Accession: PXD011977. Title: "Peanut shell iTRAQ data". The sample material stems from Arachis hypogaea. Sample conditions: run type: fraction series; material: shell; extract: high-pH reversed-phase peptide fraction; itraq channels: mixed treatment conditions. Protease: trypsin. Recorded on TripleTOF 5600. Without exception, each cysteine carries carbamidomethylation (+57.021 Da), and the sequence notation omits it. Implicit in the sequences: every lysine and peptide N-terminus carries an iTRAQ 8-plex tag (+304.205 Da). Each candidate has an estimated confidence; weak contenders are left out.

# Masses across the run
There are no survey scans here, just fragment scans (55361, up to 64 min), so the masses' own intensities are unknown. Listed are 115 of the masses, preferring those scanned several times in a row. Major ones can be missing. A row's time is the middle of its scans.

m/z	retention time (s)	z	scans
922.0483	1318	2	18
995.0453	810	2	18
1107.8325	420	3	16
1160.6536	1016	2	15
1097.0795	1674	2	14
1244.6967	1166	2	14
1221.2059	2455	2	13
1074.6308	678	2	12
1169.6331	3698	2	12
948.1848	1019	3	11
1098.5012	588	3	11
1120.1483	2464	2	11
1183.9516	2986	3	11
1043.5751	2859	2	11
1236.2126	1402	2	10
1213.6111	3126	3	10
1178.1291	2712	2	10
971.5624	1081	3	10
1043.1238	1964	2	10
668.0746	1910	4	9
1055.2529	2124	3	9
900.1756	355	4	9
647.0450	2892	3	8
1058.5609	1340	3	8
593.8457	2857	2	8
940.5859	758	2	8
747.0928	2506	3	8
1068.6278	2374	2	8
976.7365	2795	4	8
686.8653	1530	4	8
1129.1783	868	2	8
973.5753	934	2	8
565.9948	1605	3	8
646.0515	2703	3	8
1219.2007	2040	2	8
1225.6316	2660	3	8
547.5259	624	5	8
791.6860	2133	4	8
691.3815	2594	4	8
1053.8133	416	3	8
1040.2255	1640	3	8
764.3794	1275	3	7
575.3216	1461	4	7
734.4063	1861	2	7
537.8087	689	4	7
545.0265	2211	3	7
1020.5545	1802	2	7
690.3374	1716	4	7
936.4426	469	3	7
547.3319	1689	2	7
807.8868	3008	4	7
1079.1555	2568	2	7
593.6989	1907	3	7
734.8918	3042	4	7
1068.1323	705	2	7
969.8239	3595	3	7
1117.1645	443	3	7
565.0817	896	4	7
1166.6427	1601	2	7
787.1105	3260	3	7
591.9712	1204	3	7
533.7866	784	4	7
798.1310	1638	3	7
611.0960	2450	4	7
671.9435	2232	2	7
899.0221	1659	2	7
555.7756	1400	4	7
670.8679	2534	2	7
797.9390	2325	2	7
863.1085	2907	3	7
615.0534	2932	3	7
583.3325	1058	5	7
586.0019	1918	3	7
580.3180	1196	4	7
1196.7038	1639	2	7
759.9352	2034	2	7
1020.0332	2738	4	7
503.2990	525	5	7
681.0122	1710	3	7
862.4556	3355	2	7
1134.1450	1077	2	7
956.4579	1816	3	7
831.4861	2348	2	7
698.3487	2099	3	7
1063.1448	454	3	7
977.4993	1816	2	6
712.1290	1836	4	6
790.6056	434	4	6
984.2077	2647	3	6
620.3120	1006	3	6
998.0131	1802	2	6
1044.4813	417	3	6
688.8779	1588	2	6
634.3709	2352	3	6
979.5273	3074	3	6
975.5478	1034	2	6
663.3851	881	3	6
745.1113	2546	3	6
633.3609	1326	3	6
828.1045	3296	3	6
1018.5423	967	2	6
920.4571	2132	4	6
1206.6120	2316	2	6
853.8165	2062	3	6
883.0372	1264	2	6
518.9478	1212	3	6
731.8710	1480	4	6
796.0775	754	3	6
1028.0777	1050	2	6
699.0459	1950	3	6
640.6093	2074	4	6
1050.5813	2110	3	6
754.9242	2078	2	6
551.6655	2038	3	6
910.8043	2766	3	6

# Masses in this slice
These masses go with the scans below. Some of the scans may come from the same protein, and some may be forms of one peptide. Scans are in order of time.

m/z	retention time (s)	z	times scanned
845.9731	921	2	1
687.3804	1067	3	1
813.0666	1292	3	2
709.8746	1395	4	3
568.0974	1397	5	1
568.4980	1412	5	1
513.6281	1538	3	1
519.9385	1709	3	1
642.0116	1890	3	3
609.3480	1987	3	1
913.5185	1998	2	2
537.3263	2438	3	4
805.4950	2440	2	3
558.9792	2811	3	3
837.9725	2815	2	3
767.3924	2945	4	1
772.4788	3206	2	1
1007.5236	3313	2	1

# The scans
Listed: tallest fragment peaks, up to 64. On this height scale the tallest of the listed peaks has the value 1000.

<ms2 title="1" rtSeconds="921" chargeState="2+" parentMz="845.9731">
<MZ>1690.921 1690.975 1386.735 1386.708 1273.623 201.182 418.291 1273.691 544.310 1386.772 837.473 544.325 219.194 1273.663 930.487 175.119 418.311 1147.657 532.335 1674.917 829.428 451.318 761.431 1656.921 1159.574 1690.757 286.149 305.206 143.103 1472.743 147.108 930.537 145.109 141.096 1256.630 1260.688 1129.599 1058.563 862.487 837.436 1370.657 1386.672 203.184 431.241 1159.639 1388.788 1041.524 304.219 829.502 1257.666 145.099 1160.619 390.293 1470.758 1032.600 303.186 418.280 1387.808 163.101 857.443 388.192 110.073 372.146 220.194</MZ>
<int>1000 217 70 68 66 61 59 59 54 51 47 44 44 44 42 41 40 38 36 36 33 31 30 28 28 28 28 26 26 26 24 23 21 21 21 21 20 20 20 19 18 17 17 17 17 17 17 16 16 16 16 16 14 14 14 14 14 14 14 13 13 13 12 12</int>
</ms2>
Assignment: LNTQTGLDLQQR (almost certain)
Source protein: DNA-directed RNA polymerase subunit beta (Ahy_B08g089970, A0A444XZA3)
Identified fragments:
175.119	y1
431.241	y3
544.325	y4
930.487	y8
1058.563	y9
1273.663	y11
418.291	b1
532.335	b2
761.431	b4
862.487	b5
1032.600	b7
1260.688	b9
1388.788	b10
286.149	y2-NH3
1041.524	y9-NH3
1256.630	y11-NH3
1129.599	b8-H2O
837.473	precursor-NH3++

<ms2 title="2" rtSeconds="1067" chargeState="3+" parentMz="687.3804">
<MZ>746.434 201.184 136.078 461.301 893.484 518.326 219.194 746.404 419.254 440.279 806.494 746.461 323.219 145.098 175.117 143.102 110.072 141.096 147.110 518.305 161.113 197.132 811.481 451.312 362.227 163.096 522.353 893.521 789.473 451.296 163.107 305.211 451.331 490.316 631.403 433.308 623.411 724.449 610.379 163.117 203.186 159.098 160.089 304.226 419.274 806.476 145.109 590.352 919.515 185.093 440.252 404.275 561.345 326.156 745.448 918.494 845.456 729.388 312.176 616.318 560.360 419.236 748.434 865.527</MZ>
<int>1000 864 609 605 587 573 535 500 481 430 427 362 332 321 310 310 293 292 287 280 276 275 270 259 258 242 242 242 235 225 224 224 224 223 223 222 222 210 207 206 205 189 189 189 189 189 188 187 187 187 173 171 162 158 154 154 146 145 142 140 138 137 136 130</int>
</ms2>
Assignment: NVIDFPSTASTTAK (almost certain)
Source protein: Auxin transport protein BIG (Ahy_A04g017452, A0A445DB32)
Identified fragments:
451.312	y1
522.353	y2
623.411	y3
724.449	y4
811.481	y5
419.254	b1
518.326	b2
631.403	b3
746.434	b4
893.521	b5
433.308	y1-H2O
305.211	tag ion

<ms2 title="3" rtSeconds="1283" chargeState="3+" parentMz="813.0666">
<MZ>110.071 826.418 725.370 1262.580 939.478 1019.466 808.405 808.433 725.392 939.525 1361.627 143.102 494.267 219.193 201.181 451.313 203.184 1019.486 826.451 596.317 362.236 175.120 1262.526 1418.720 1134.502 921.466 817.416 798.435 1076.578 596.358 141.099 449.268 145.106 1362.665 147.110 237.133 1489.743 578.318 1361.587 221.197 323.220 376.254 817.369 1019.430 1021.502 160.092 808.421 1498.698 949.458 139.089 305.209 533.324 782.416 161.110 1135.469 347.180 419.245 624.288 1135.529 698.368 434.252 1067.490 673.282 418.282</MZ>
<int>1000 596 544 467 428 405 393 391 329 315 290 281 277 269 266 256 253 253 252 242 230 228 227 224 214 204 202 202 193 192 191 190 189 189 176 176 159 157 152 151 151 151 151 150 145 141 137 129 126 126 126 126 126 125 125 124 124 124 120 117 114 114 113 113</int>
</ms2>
Assignment: GSFETIHVQDAMGHEFATR (almost certain)
Source protein: 40S ribosomal protein S4 (Ahy_A07g031815, A0A444YDJ9)
Identified fragments:
175.120	y1
494.267	y4
1019.466	y9
1134.502	y10
1262.580	y11
1361.627	y12
1498.698	y13
362.236	b1
449.268	b2
725.370	b4
826.418	b5
939.525	b6
1076.578	b7
1418.720	b10
1489.743	b11
578.318	b3-H2O
808.421	b5-H2O
798.435	a5
110.071	imm. H

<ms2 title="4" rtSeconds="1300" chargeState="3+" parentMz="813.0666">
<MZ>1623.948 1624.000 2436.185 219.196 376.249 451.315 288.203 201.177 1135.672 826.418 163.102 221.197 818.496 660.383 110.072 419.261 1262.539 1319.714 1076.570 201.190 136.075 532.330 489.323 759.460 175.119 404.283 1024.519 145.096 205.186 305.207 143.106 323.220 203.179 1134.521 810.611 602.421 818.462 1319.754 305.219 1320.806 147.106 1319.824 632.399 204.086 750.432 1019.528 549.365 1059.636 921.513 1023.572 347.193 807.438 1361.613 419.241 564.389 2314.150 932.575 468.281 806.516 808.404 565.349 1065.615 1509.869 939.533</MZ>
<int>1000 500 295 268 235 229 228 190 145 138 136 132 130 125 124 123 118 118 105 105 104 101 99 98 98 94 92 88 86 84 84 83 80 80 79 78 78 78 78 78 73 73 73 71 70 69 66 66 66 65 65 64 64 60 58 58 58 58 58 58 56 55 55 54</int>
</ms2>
The same precursor as scan 3 and at about the same time. The peaks in common include that scan's b5, b7, y1, y10 and y12.
Assignment: GSFETIHVQDAMGHEFATR (highly likely)
Source protein: 40S ribosomal protein S4 (Ahy_A07g031815, A0A444YDJ9)
Identified fragments:
175.119	y1
1134.521	y10
1262.539	y11
1361.613	y12
826.418	b5
1076.570	b7
808.404	b5-H2O
921.513	b6-H2O
110.072	imm. H

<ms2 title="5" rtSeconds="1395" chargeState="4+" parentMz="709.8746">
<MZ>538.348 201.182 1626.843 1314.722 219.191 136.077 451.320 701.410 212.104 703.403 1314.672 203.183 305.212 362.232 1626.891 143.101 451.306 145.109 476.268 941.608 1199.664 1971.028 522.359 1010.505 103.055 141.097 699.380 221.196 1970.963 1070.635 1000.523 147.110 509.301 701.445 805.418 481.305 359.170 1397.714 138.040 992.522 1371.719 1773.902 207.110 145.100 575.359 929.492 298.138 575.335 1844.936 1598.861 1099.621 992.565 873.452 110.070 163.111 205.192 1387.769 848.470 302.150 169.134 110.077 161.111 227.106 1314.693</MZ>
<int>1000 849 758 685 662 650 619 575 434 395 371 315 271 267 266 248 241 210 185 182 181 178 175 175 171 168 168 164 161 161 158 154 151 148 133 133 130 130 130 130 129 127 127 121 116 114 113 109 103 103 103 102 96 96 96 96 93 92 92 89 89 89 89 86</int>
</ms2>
Assignment: GFKEEDTPNFAGSFYSK (almost certain)
Source protein: UDP-glucose 4,6-dehydratase (Ahy_A07g037085, A0A445CHU1)
Identified fragments:
451.320	y1
538.348	y2
701.410	y3
848.470	y4
992.522	y6
362.232	b1
509.301	b2
941.608	b3
1070.635	b4
1199.664	b5
1314.722	b6
1626.843	b9
1773.902	b10
1844.936	b11
1397.714	b7-H2O
699.380	b7-H2O++
805.418	b9-NH3++
1971.028	b13-H2O
481.305	a2
1598.861	a9
359.170	internal PNF
136.077	imm. Y
305.212	tag ion

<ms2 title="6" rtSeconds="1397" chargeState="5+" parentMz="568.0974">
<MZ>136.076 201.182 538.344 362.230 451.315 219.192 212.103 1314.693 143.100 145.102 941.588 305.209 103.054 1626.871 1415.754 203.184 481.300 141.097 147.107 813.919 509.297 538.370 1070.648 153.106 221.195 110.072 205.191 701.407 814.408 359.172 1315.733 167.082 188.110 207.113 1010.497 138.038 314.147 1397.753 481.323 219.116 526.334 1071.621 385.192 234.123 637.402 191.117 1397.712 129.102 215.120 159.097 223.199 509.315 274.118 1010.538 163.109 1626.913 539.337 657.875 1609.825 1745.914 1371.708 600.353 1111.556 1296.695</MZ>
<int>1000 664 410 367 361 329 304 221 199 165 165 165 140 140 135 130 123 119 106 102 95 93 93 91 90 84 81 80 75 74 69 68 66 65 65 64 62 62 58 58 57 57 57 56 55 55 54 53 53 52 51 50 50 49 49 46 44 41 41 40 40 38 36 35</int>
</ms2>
Same neutral mass as scan 5, at another charge and at about the same time. Shared peaks include that scan's b2, b3, b4, b6, b9, y1, y2 and y3.
Assignment: GFKEEDTPNFAGSFYSK (almost certain)
Source protein: UDP-glucose 4,6-dehydratase (Ahy_A07g037085, A0A445CHU1)
Identified fragments:
451.315	y1
538.344	y2
701.407	y3
362.230	b1
509.297	b2
941.588	b3
1070.648	b4
600.353	b5++
1314.693	b6
1415.754	b7
1626.871	b9
813.919	b9++
1296.695	b6-H2O
1397.753	b7-H2O
1609.825	b9-NH3
481.300	a2
212.103	internal PN
136.076	imm. Y
305.209	tag ion

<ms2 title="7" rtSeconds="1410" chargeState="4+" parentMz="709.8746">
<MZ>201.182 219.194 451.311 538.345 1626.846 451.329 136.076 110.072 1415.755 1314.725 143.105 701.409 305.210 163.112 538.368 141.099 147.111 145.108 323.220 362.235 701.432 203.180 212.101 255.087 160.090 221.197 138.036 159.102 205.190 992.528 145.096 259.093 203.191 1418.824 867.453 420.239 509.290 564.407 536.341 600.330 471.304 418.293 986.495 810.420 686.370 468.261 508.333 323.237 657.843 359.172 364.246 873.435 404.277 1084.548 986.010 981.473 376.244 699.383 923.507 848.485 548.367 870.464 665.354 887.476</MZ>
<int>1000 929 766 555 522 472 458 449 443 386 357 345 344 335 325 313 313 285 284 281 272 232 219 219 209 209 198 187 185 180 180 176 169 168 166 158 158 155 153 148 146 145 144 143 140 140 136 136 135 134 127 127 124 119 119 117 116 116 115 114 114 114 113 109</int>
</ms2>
Same precursor as scan 5 and at about the same time. Recurring here: that scan's b1, b6, b9, y1, y2, y3, y4 and y6.
Assignment: GFKEEDTPNFAGSFYSK (almost certain)
Source protein: UDP-glucose 4,6-dehydratase (Ahy_A07g037085, A0A445CHU1)
Identified fragments:
451.311	y1
538.345	y2
701.409	y3
848.485	y4
468.261	y5++
992.528	y6
362.235	b1
471.304	b3++
1314.725	b6
1415.755	b7
1626.846	b9
887.476	b10++
810.420	y12-H2O++
699.383	b7-H2O++
986.010	b13-H2O++
986.495	b13-NH3++
359.172	internal PNF
136.076	imm. Y
305.210	tag ion

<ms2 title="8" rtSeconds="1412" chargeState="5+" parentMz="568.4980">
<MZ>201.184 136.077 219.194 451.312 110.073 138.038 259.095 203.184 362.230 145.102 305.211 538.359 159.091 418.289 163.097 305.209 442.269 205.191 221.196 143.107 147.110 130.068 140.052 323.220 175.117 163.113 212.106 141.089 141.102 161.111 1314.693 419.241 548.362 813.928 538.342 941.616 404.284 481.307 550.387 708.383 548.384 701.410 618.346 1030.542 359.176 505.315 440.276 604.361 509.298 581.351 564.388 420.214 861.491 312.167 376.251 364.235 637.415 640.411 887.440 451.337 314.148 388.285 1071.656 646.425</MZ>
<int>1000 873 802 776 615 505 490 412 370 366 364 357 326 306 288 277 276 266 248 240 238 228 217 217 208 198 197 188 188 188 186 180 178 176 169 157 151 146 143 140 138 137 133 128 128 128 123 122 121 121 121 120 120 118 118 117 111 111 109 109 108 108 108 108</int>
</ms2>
Assignment: GFKEEDTPNFAGSFYSK selected as M+2 (highly likely) or GFKEEDTPN[+0.9840]FAGSFYSK selected as M+1 (less likely)
Deamidation and a 13C precursor both add about 1 Da.
Source protein: UDP-glucose 4,6-dehydratase (Ahy_A07g037085, A0A445CHU1)
Identified fragments (top candidate):
451.312	y1
538.342	y2
701.410	y3
362.230	b1
509.298	b2
941.616	b3
1314.693	b6
708.383	b7++
813.928	b9++
481.307	a2
136.077	imm. Y
305.209	tag ion

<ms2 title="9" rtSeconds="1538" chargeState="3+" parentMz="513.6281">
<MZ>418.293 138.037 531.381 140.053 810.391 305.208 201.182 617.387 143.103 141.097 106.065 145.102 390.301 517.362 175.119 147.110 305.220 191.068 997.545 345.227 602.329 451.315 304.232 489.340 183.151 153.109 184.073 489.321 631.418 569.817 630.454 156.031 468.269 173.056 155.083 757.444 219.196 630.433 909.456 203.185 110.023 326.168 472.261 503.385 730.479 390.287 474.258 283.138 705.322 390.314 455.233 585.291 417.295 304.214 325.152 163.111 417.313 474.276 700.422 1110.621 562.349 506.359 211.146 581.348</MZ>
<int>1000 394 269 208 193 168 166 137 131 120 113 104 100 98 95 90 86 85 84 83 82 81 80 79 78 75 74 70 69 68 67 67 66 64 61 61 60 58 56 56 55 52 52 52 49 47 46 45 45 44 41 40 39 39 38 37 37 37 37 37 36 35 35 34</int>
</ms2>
Assignment: no peptide assigned

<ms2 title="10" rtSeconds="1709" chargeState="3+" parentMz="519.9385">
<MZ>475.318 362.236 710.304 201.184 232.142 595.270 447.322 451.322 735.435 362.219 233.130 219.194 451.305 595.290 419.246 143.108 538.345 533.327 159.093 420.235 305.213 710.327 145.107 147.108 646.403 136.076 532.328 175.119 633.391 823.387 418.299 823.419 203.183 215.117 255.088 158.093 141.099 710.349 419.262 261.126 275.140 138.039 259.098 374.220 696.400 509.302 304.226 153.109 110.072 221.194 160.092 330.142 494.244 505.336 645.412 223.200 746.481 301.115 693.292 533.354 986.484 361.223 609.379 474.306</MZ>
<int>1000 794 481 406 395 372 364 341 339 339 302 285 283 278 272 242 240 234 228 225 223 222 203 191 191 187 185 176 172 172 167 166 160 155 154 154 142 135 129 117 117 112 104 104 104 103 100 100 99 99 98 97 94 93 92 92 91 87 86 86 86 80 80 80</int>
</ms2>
Assignment: GIPYLN[+0.9840]TFDGR (almost certain)
Source protein: a variant or close relative of 40S ribosomal protein S4 (Ahy_A07g031815, A0A444YDJ9)
Identified fragments:
175.119	y1
232.142	y2
494.244	y4
595.290	y5
710.304	y6
823.387	y7
362.236	b1
475.318	b2
735.435	b4
158.093	y1-NH3
215.117	y2-NH3
330.142	y3-NH3
693.292	y6-NH3
447.322	a2
136.076	imm. Y
305.213	tag ion

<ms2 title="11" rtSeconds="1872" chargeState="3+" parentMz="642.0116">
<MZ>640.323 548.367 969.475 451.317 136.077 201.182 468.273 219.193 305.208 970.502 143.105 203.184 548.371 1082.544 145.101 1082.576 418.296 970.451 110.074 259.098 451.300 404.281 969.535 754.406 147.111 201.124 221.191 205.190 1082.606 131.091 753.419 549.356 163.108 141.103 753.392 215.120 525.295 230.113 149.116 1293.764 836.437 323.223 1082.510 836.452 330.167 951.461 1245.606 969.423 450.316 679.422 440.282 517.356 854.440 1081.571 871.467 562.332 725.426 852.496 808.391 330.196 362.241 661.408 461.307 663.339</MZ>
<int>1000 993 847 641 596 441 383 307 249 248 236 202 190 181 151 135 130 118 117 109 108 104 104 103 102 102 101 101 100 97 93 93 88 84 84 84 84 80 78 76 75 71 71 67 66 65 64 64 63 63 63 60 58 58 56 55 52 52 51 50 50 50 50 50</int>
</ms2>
Assignment: YGDITDLYMPK (almost certain)
Source protein: RRM domain-containing protein (Ahy_B05g079566, A0A444ZAA2)
Identified fragments:
451.317	y1
548.371	y2
679.422	y3
468.273	b1
525.295	b2
640.323	b3
753.419	b4
854.440	b5
969.475	b6
1082.576	b7
1245.606	b8
836.452	b5-H2O
951.461	b6-H2O
440.282	a1
330.167	internal DIT
136.077	imm. Y

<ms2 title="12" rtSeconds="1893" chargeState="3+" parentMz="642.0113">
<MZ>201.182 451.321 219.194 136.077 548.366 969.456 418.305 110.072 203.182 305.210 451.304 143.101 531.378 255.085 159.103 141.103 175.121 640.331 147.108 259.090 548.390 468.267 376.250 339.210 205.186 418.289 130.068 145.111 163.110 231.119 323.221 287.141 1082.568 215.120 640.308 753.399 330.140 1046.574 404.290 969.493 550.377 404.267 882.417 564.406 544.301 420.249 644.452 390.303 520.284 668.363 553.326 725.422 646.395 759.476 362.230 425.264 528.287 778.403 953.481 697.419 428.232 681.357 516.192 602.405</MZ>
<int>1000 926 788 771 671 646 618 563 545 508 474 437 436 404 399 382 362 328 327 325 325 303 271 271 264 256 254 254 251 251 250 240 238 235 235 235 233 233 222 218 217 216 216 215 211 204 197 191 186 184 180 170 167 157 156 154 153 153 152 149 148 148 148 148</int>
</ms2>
The same precursor as scan 11 and at about the same time. Shared peaks include scan 11's b1, b3, b6, b7, y1 and y2.
Assignment: YGDITDLYMPK (almost certain)
Source protein: RRM domain-containing protein (Ahy_B05g079566, A0A444ZAA2)
Identified fragments:
451.321	y1
548.366	y2
468.267	b1
640.331	b3
753.399	b4
969.493	b6
1082.568	b7
136.077	imm. Y
305.210	tag ion

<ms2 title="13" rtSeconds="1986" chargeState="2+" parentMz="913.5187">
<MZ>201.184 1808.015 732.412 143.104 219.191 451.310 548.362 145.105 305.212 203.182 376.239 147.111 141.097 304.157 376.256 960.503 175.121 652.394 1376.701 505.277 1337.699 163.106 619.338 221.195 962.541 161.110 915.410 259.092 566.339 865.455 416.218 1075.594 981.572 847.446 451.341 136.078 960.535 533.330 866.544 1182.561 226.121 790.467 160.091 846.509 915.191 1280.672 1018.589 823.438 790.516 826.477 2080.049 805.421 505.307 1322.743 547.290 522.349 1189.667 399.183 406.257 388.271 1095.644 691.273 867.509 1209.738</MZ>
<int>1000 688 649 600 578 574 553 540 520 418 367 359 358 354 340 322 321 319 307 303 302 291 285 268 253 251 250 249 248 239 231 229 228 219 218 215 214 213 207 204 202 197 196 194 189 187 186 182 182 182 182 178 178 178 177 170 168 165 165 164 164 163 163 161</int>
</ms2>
Assignment: AENLLDTLSNK (highly likely)
Source protein: Auxin transport protein BIG (Ahy_A04g017452, A0A445DB32)
Identified fragments:
451.310	y1
652.394	y3
376.256	b1
619.338	b3
732.412	b4
960.535	b6
305.212	tag ion

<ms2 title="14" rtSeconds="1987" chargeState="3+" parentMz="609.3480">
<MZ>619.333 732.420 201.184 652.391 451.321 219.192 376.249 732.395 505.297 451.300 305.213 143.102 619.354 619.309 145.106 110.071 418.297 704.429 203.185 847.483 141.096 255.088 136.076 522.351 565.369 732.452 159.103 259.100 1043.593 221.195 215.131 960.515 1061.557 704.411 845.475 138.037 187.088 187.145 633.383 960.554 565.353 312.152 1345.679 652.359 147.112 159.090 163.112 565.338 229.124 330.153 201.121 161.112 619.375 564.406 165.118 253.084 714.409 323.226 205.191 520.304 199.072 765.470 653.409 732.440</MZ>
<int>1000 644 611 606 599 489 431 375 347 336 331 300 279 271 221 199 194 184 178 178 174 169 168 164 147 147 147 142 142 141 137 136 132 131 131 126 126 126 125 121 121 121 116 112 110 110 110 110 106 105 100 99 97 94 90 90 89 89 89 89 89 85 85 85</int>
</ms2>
Same neutral mass as scan 13, at another charge and at about the same time. Recurring here: that scan's b1, b3, b4, b6, y1 and y3.
Assignment: AENLLDTLSNK (almost certain)
Source protein: Auxin transport protein BIG (Ahy_A04g017452, A0A445DB32)
Identified fragments:
451.321	y1
565.369	y2
652.391	y3
765.470	y4
376.249	b1
505.297	b2
619.333	b3
732.420	b4
960.515	b6
714.409	b4-H2O
305.213	tag ion

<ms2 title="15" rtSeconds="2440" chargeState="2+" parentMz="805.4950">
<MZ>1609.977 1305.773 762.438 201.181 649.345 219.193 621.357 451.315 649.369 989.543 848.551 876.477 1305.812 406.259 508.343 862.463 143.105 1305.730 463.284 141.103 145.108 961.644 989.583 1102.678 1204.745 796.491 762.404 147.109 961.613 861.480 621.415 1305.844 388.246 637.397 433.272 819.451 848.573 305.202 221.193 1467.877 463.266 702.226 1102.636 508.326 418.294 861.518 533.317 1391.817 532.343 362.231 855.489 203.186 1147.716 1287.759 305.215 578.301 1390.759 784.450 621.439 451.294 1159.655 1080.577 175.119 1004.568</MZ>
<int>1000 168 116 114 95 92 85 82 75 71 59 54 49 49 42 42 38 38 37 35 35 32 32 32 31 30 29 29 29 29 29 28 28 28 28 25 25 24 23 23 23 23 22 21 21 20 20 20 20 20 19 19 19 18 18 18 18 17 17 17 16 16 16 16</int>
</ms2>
Assignment: TGWIGGLLGK (almost certain)
Source protein: UDP-glucose 4,6-dehydratase (Ahy_A07g037085, A0A445CHU1)
Identified fragments:
451.315	y1
508.343	y2
621.415	y3
848.551	y6
961.644	y7
1147.716	y8
1204.745	y9
406.259	b1
463.284	b2
649.369	b3
762.438	b4
819.451	b5
876.477	b6
989.583	b7
1102.636	b8
1159.655	b9
621.357	a3
796.491	precursor-H2O++
1609.977	precursor

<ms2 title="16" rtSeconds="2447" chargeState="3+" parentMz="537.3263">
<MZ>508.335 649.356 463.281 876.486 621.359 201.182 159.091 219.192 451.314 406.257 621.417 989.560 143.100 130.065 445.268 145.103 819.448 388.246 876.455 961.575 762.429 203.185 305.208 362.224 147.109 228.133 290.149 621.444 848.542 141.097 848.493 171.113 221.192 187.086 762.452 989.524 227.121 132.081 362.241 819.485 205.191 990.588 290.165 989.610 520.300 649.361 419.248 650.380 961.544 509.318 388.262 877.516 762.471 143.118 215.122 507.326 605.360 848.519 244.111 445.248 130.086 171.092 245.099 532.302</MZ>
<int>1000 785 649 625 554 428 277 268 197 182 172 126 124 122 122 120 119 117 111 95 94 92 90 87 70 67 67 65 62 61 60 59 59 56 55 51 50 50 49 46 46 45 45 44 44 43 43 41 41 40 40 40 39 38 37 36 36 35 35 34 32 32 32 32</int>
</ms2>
Same neutral mass as scan 15, in a different charge state and at about the same time. Recurring here: that scan's b4, b5, b6, b7, y1, y2, y3 and y6.
Assignment: TGWIGGLLGK (almost certain)
Source protein: UDP-glucose 4,6-dehydratase (Ahy_A07g037085, A0A445CHU1)
Identified fragments:
451.314	y1
508.335	y2
621.417	y3
848.542	y6
406.257	b1
463.281	b2
649.361	b3
762.452	b4
819.448	b5
876.486	b6
989.560	b7
445.268	b2-H2O
621.359	a3
961.575	a7
143.118	internal IG-CO
171.113	internal IG
228.133	internal IGG
159.091	imm. W
305.208	tag ion

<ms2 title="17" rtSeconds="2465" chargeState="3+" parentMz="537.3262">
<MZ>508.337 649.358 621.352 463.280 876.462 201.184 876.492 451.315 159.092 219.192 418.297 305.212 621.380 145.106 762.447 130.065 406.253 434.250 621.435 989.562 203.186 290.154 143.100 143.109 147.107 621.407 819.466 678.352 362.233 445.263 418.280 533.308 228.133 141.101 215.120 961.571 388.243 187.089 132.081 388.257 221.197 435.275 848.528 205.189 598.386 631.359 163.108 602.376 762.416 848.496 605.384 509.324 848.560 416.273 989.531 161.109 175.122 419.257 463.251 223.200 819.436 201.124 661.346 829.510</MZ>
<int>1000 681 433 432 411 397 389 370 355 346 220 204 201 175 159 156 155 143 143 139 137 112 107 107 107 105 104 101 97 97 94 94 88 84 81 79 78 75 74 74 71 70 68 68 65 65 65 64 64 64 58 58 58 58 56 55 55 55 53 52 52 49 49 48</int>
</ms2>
Same precursor as scan 16 and at about the same time. Recurring here: that scan's b3, b4, b5, b6, b7, y1, y2 and y6.
Assignment: TGWIGGLLGK (almost certain)
Source protein: UDP-glucose 4,6-dehydratase (Ahy_A07g037085, A0A445CHU1)
Identified fragments:
451.315	y1
508.337	y2
621.435	y3
848.560	y6
406.253	b1
463.280	b2
649.358	b3
762.447	b4
819.466	b5
876.492	b6
989.562	b7
416.273	y6-NH3++
445.263	b2-H2O
631.359	b3-H2O
961.571	a7
228.133	internal IGG
159.092	imm. W
305.212	tag ion

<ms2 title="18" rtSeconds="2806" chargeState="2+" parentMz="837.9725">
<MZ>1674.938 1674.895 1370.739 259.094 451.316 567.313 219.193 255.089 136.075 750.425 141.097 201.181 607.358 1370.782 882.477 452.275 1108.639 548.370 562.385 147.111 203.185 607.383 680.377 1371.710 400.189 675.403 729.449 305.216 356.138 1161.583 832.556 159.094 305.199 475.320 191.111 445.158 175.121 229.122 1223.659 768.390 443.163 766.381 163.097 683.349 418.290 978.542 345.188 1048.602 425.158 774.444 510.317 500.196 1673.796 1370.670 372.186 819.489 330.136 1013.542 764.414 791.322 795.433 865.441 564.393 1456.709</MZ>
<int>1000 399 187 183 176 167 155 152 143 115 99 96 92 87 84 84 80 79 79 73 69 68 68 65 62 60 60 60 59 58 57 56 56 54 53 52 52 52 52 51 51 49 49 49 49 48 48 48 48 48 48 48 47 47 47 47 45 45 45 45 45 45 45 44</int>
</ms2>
Assignment: FDIISLTGSYVR (highly likely)
Source protein: AT-hook motif nuclear-localized protein (Ahy_A06g027580, A0A445CP37)
Identified fragments:
175.121	y1
795.433	y7
882.477	y8
1108.639	y10
1223.659	y11
452.275	b1
567.313	b2
865.441	y8-NH3
978.542	y9-NH3
1674.938	precursor
136.075	imm. Y
305.216	tag ion

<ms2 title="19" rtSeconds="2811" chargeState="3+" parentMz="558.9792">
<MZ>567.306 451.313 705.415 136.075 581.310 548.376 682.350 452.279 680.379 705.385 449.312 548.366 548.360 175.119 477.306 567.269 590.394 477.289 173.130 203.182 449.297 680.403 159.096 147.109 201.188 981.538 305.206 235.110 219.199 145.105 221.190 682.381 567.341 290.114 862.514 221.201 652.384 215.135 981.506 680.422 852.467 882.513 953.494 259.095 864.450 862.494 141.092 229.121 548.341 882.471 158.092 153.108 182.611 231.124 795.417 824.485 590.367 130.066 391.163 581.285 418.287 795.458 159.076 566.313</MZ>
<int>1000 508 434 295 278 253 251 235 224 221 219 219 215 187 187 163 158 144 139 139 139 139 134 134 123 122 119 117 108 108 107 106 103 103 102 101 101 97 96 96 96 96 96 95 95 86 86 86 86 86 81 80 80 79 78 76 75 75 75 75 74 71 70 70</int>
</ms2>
Same neutral mass as scan 18, in a different charge state and at about the same time. The peaks in common include that scan's b1, b2, y1 and y8.
Assignment: FDIISLTGSYVR (almost certain)
Source protein: AT-hook motif nuclear-localized protein (Ahy_A06g027580, A0A445CP37)
Identified fragments:
175.119	y1
581.310	y5
682.350	y6
882.471	y8
452.279	b1
567.306	b2
680.403	b3
158.092	y1-NH3
864.450	y8-H2O
862.494	b5-H2O
652.384	a3
136.075	imm. Y

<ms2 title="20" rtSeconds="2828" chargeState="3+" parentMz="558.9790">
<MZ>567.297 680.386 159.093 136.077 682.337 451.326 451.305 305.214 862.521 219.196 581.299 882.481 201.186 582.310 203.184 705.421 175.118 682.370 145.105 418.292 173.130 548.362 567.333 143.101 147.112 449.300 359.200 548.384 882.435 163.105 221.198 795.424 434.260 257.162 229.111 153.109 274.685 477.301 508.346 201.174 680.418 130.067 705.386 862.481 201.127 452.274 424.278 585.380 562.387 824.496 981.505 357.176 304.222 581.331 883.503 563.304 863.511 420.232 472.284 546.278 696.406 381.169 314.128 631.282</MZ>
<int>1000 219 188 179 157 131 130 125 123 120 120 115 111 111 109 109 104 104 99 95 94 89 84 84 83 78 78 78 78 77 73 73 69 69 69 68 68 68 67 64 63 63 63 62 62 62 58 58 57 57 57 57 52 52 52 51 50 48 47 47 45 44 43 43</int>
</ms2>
The same precursor as scan 19 and at about the same time. The peaks in common include that scan's b1, b2, b3, y1, y5, y6 and y8.
Assignment: FDIISLTGSYVR (almost certain)
Source protein: AT-hook motif nuclear-localized protein (Ahy_A06g027580, A0A445CP37)
Identified fragments:
175.118	y1
581.299	y5
682.337	y6
795.424	y7
882.481	y8
452.274	b1
567.297	b2
680.386	b3
257.162	y2-NH3
420.232	y3-NH3
563.304	y5-H2O
862.481	b5-H2O
424.278	a1
136.077	imm. Y

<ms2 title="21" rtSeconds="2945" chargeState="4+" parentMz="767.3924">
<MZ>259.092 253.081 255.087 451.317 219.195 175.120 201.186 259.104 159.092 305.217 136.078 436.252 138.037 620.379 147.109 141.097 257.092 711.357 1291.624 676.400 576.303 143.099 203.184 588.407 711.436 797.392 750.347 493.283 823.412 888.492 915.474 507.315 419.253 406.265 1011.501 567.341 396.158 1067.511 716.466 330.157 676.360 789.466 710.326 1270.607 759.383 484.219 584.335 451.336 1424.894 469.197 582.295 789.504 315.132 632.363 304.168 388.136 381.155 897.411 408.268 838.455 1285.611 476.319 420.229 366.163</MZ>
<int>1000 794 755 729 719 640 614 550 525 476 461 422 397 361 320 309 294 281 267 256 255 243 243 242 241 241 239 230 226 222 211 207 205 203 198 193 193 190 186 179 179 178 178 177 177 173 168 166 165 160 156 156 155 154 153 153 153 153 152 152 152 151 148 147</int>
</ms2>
Assignment: NLSGIWNFTNPGAVSHNEILEMYR (more likely than not)
Source protein: UDP-glucose 4,6-dehydratase (Ahy_A07g037085, A0A445CHU1), if the peptide is right
Identified fragments:
175.120	y1
711.357	y5
1291.624	y10
676.400	b4
136.078	imm. Y
159.092	imm. W
305.217	tag ion

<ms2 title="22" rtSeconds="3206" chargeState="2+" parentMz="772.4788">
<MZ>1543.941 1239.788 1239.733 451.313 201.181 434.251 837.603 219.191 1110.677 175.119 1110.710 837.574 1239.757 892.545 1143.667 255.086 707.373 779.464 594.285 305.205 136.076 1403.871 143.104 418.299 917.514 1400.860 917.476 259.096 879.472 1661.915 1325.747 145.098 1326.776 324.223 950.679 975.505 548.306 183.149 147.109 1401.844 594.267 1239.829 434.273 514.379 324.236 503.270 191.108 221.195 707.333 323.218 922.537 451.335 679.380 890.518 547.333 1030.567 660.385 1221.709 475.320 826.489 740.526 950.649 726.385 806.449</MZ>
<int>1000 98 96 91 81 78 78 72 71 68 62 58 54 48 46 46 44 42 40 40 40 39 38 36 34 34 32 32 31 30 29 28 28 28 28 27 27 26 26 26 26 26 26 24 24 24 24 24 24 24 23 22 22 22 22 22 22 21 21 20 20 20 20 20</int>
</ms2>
Assignment: ECLPLILILR (almost certain)
Source protein: 40S ribosomal protein S4 (Ahy_A07g031815, A0A444YDJ9)
Identified fragments:
175.119	y1
514.379	y4
740.526	y6
837.603	y7
950.679	y8
1110.710	y9
434.251	b1
594.285	b2
707.373	b3
917.514	b5
1143.667	b7
547.333	y9-NH3++
679.380	a3

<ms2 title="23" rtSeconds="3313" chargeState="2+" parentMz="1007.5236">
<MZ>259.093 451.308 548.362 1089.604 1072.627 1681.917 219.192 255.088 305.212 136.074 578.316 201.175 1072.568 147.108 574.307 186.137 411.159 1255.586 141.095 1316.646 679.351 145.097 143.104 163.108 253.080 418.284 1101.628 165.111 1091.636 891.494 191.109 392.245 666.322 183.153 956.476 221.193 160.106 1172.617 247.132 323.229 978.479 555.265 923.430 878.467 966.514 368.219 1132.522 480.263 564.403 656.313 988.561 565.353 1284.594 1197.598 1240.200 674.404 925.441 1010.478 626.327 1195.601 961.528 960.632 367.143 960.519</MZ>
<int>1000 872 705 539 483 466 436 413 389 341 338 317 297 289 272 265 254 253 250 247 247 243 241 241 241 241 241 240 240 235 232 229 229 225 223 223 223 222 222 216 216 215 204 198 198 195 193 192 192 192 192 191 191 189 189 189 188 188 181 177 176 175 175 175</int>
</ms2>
Assignment: no reliable match

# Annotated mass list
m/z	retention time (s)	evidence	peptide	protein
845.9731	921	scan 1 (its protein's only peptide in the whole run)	LNTQTGLDLQQR	DNA-directed RNA polymerase subunit beta (A0A444XZA3) (rests on one peptide)
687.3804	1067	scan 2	NVIDFPSTASTTAK	Auxin transport protein BIG (A0A445DB32)
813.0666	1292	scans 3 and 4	GSFETIHVQDAMGHEFATR	40S ribosomal protein S4 (A0A444YDJ9)
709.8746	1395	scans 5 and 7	GFKEEDTPNFAGSFYSK	UDP-glucose 4,6-dehydratase (A0A445CHU1)
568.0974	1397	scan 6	GFKEEDTPNFAGSFYSK	UDP-glucose 4,6-dehydratase (A0A445CHU1)
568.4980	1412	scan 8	GFKEEDTPNFAGSFYSK selected as M+2	UDP-glucose 4,6-dehydratase (A0A445CHU1)
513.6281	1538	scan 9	unknown	-
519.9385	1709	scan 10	GIPYLN[+0.9840]TFDGR	a variant or close relative of 40S ribosomal protein S4 (A0A444YDJ9)
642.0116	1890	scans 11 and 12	YGDITDLYMPK	RRM domain-containing protein (A0A444ZAA2)
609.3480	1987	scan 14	AENLLDTLSNK	Auxin transport protein BIG (A0A445DB32)
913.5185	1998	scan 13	AENLLDTLSNK	Auxin transport protein BIG (A0A445DB32)
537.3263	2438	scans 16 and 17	TGWIGGLLGK	UDP-glucose 4,6-dehydratase (A0A445CHU1)
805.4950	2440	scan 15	TGWIGGLLGK	UDP-glucose 4,6-dehydratase (A0A445CHU1)
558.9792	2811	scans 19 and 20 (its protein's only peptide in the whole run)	FDIISLTGSYVR	AT-hook motif nuclear-localized protein (A0A445CP37) (rests on one peptide)
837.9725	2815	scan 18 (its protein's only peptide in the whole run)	FDIISLTGSYVR	AT-hook motif nuclear-localized protein (A0A445CP37) (rests on one peptide)
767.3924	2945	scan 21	NLSGIWNFTNPGAVSHNEILEMYR (uncertain)	UDP-glucose 4,6-dehydratase (A0A445CHU1), if the peptide is right
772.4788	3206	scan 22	ECLPLILILR	40S ribosomal protein S4 (A0A444YDJ9)
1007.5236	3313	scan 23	unknown	-

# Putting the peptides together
- Scans 2, 13 and 14: 2 peptides of Auxin transport protein BIG (Ahy_A04g017452, A0A445DB32). These scans cover residues 2845-2858 and 4615-4625 of its 4831 residues.
- Scans 3, 4, 10 and 22: 3 peptides of 40S ribosomal protein S4 (Ahy_A07g031815, A0A444YDJ9) or of its close relatives.
- Scans 5, 6, 7, 8, 15, 16 and 17: 2 peptides of UDP-glucose 4,6-dehydratase (Ahy_A07g037085, A0A445CHU1). These scans cover residues 405-414 and 514-530 of its 685 residues. Scan 21 may belong here too.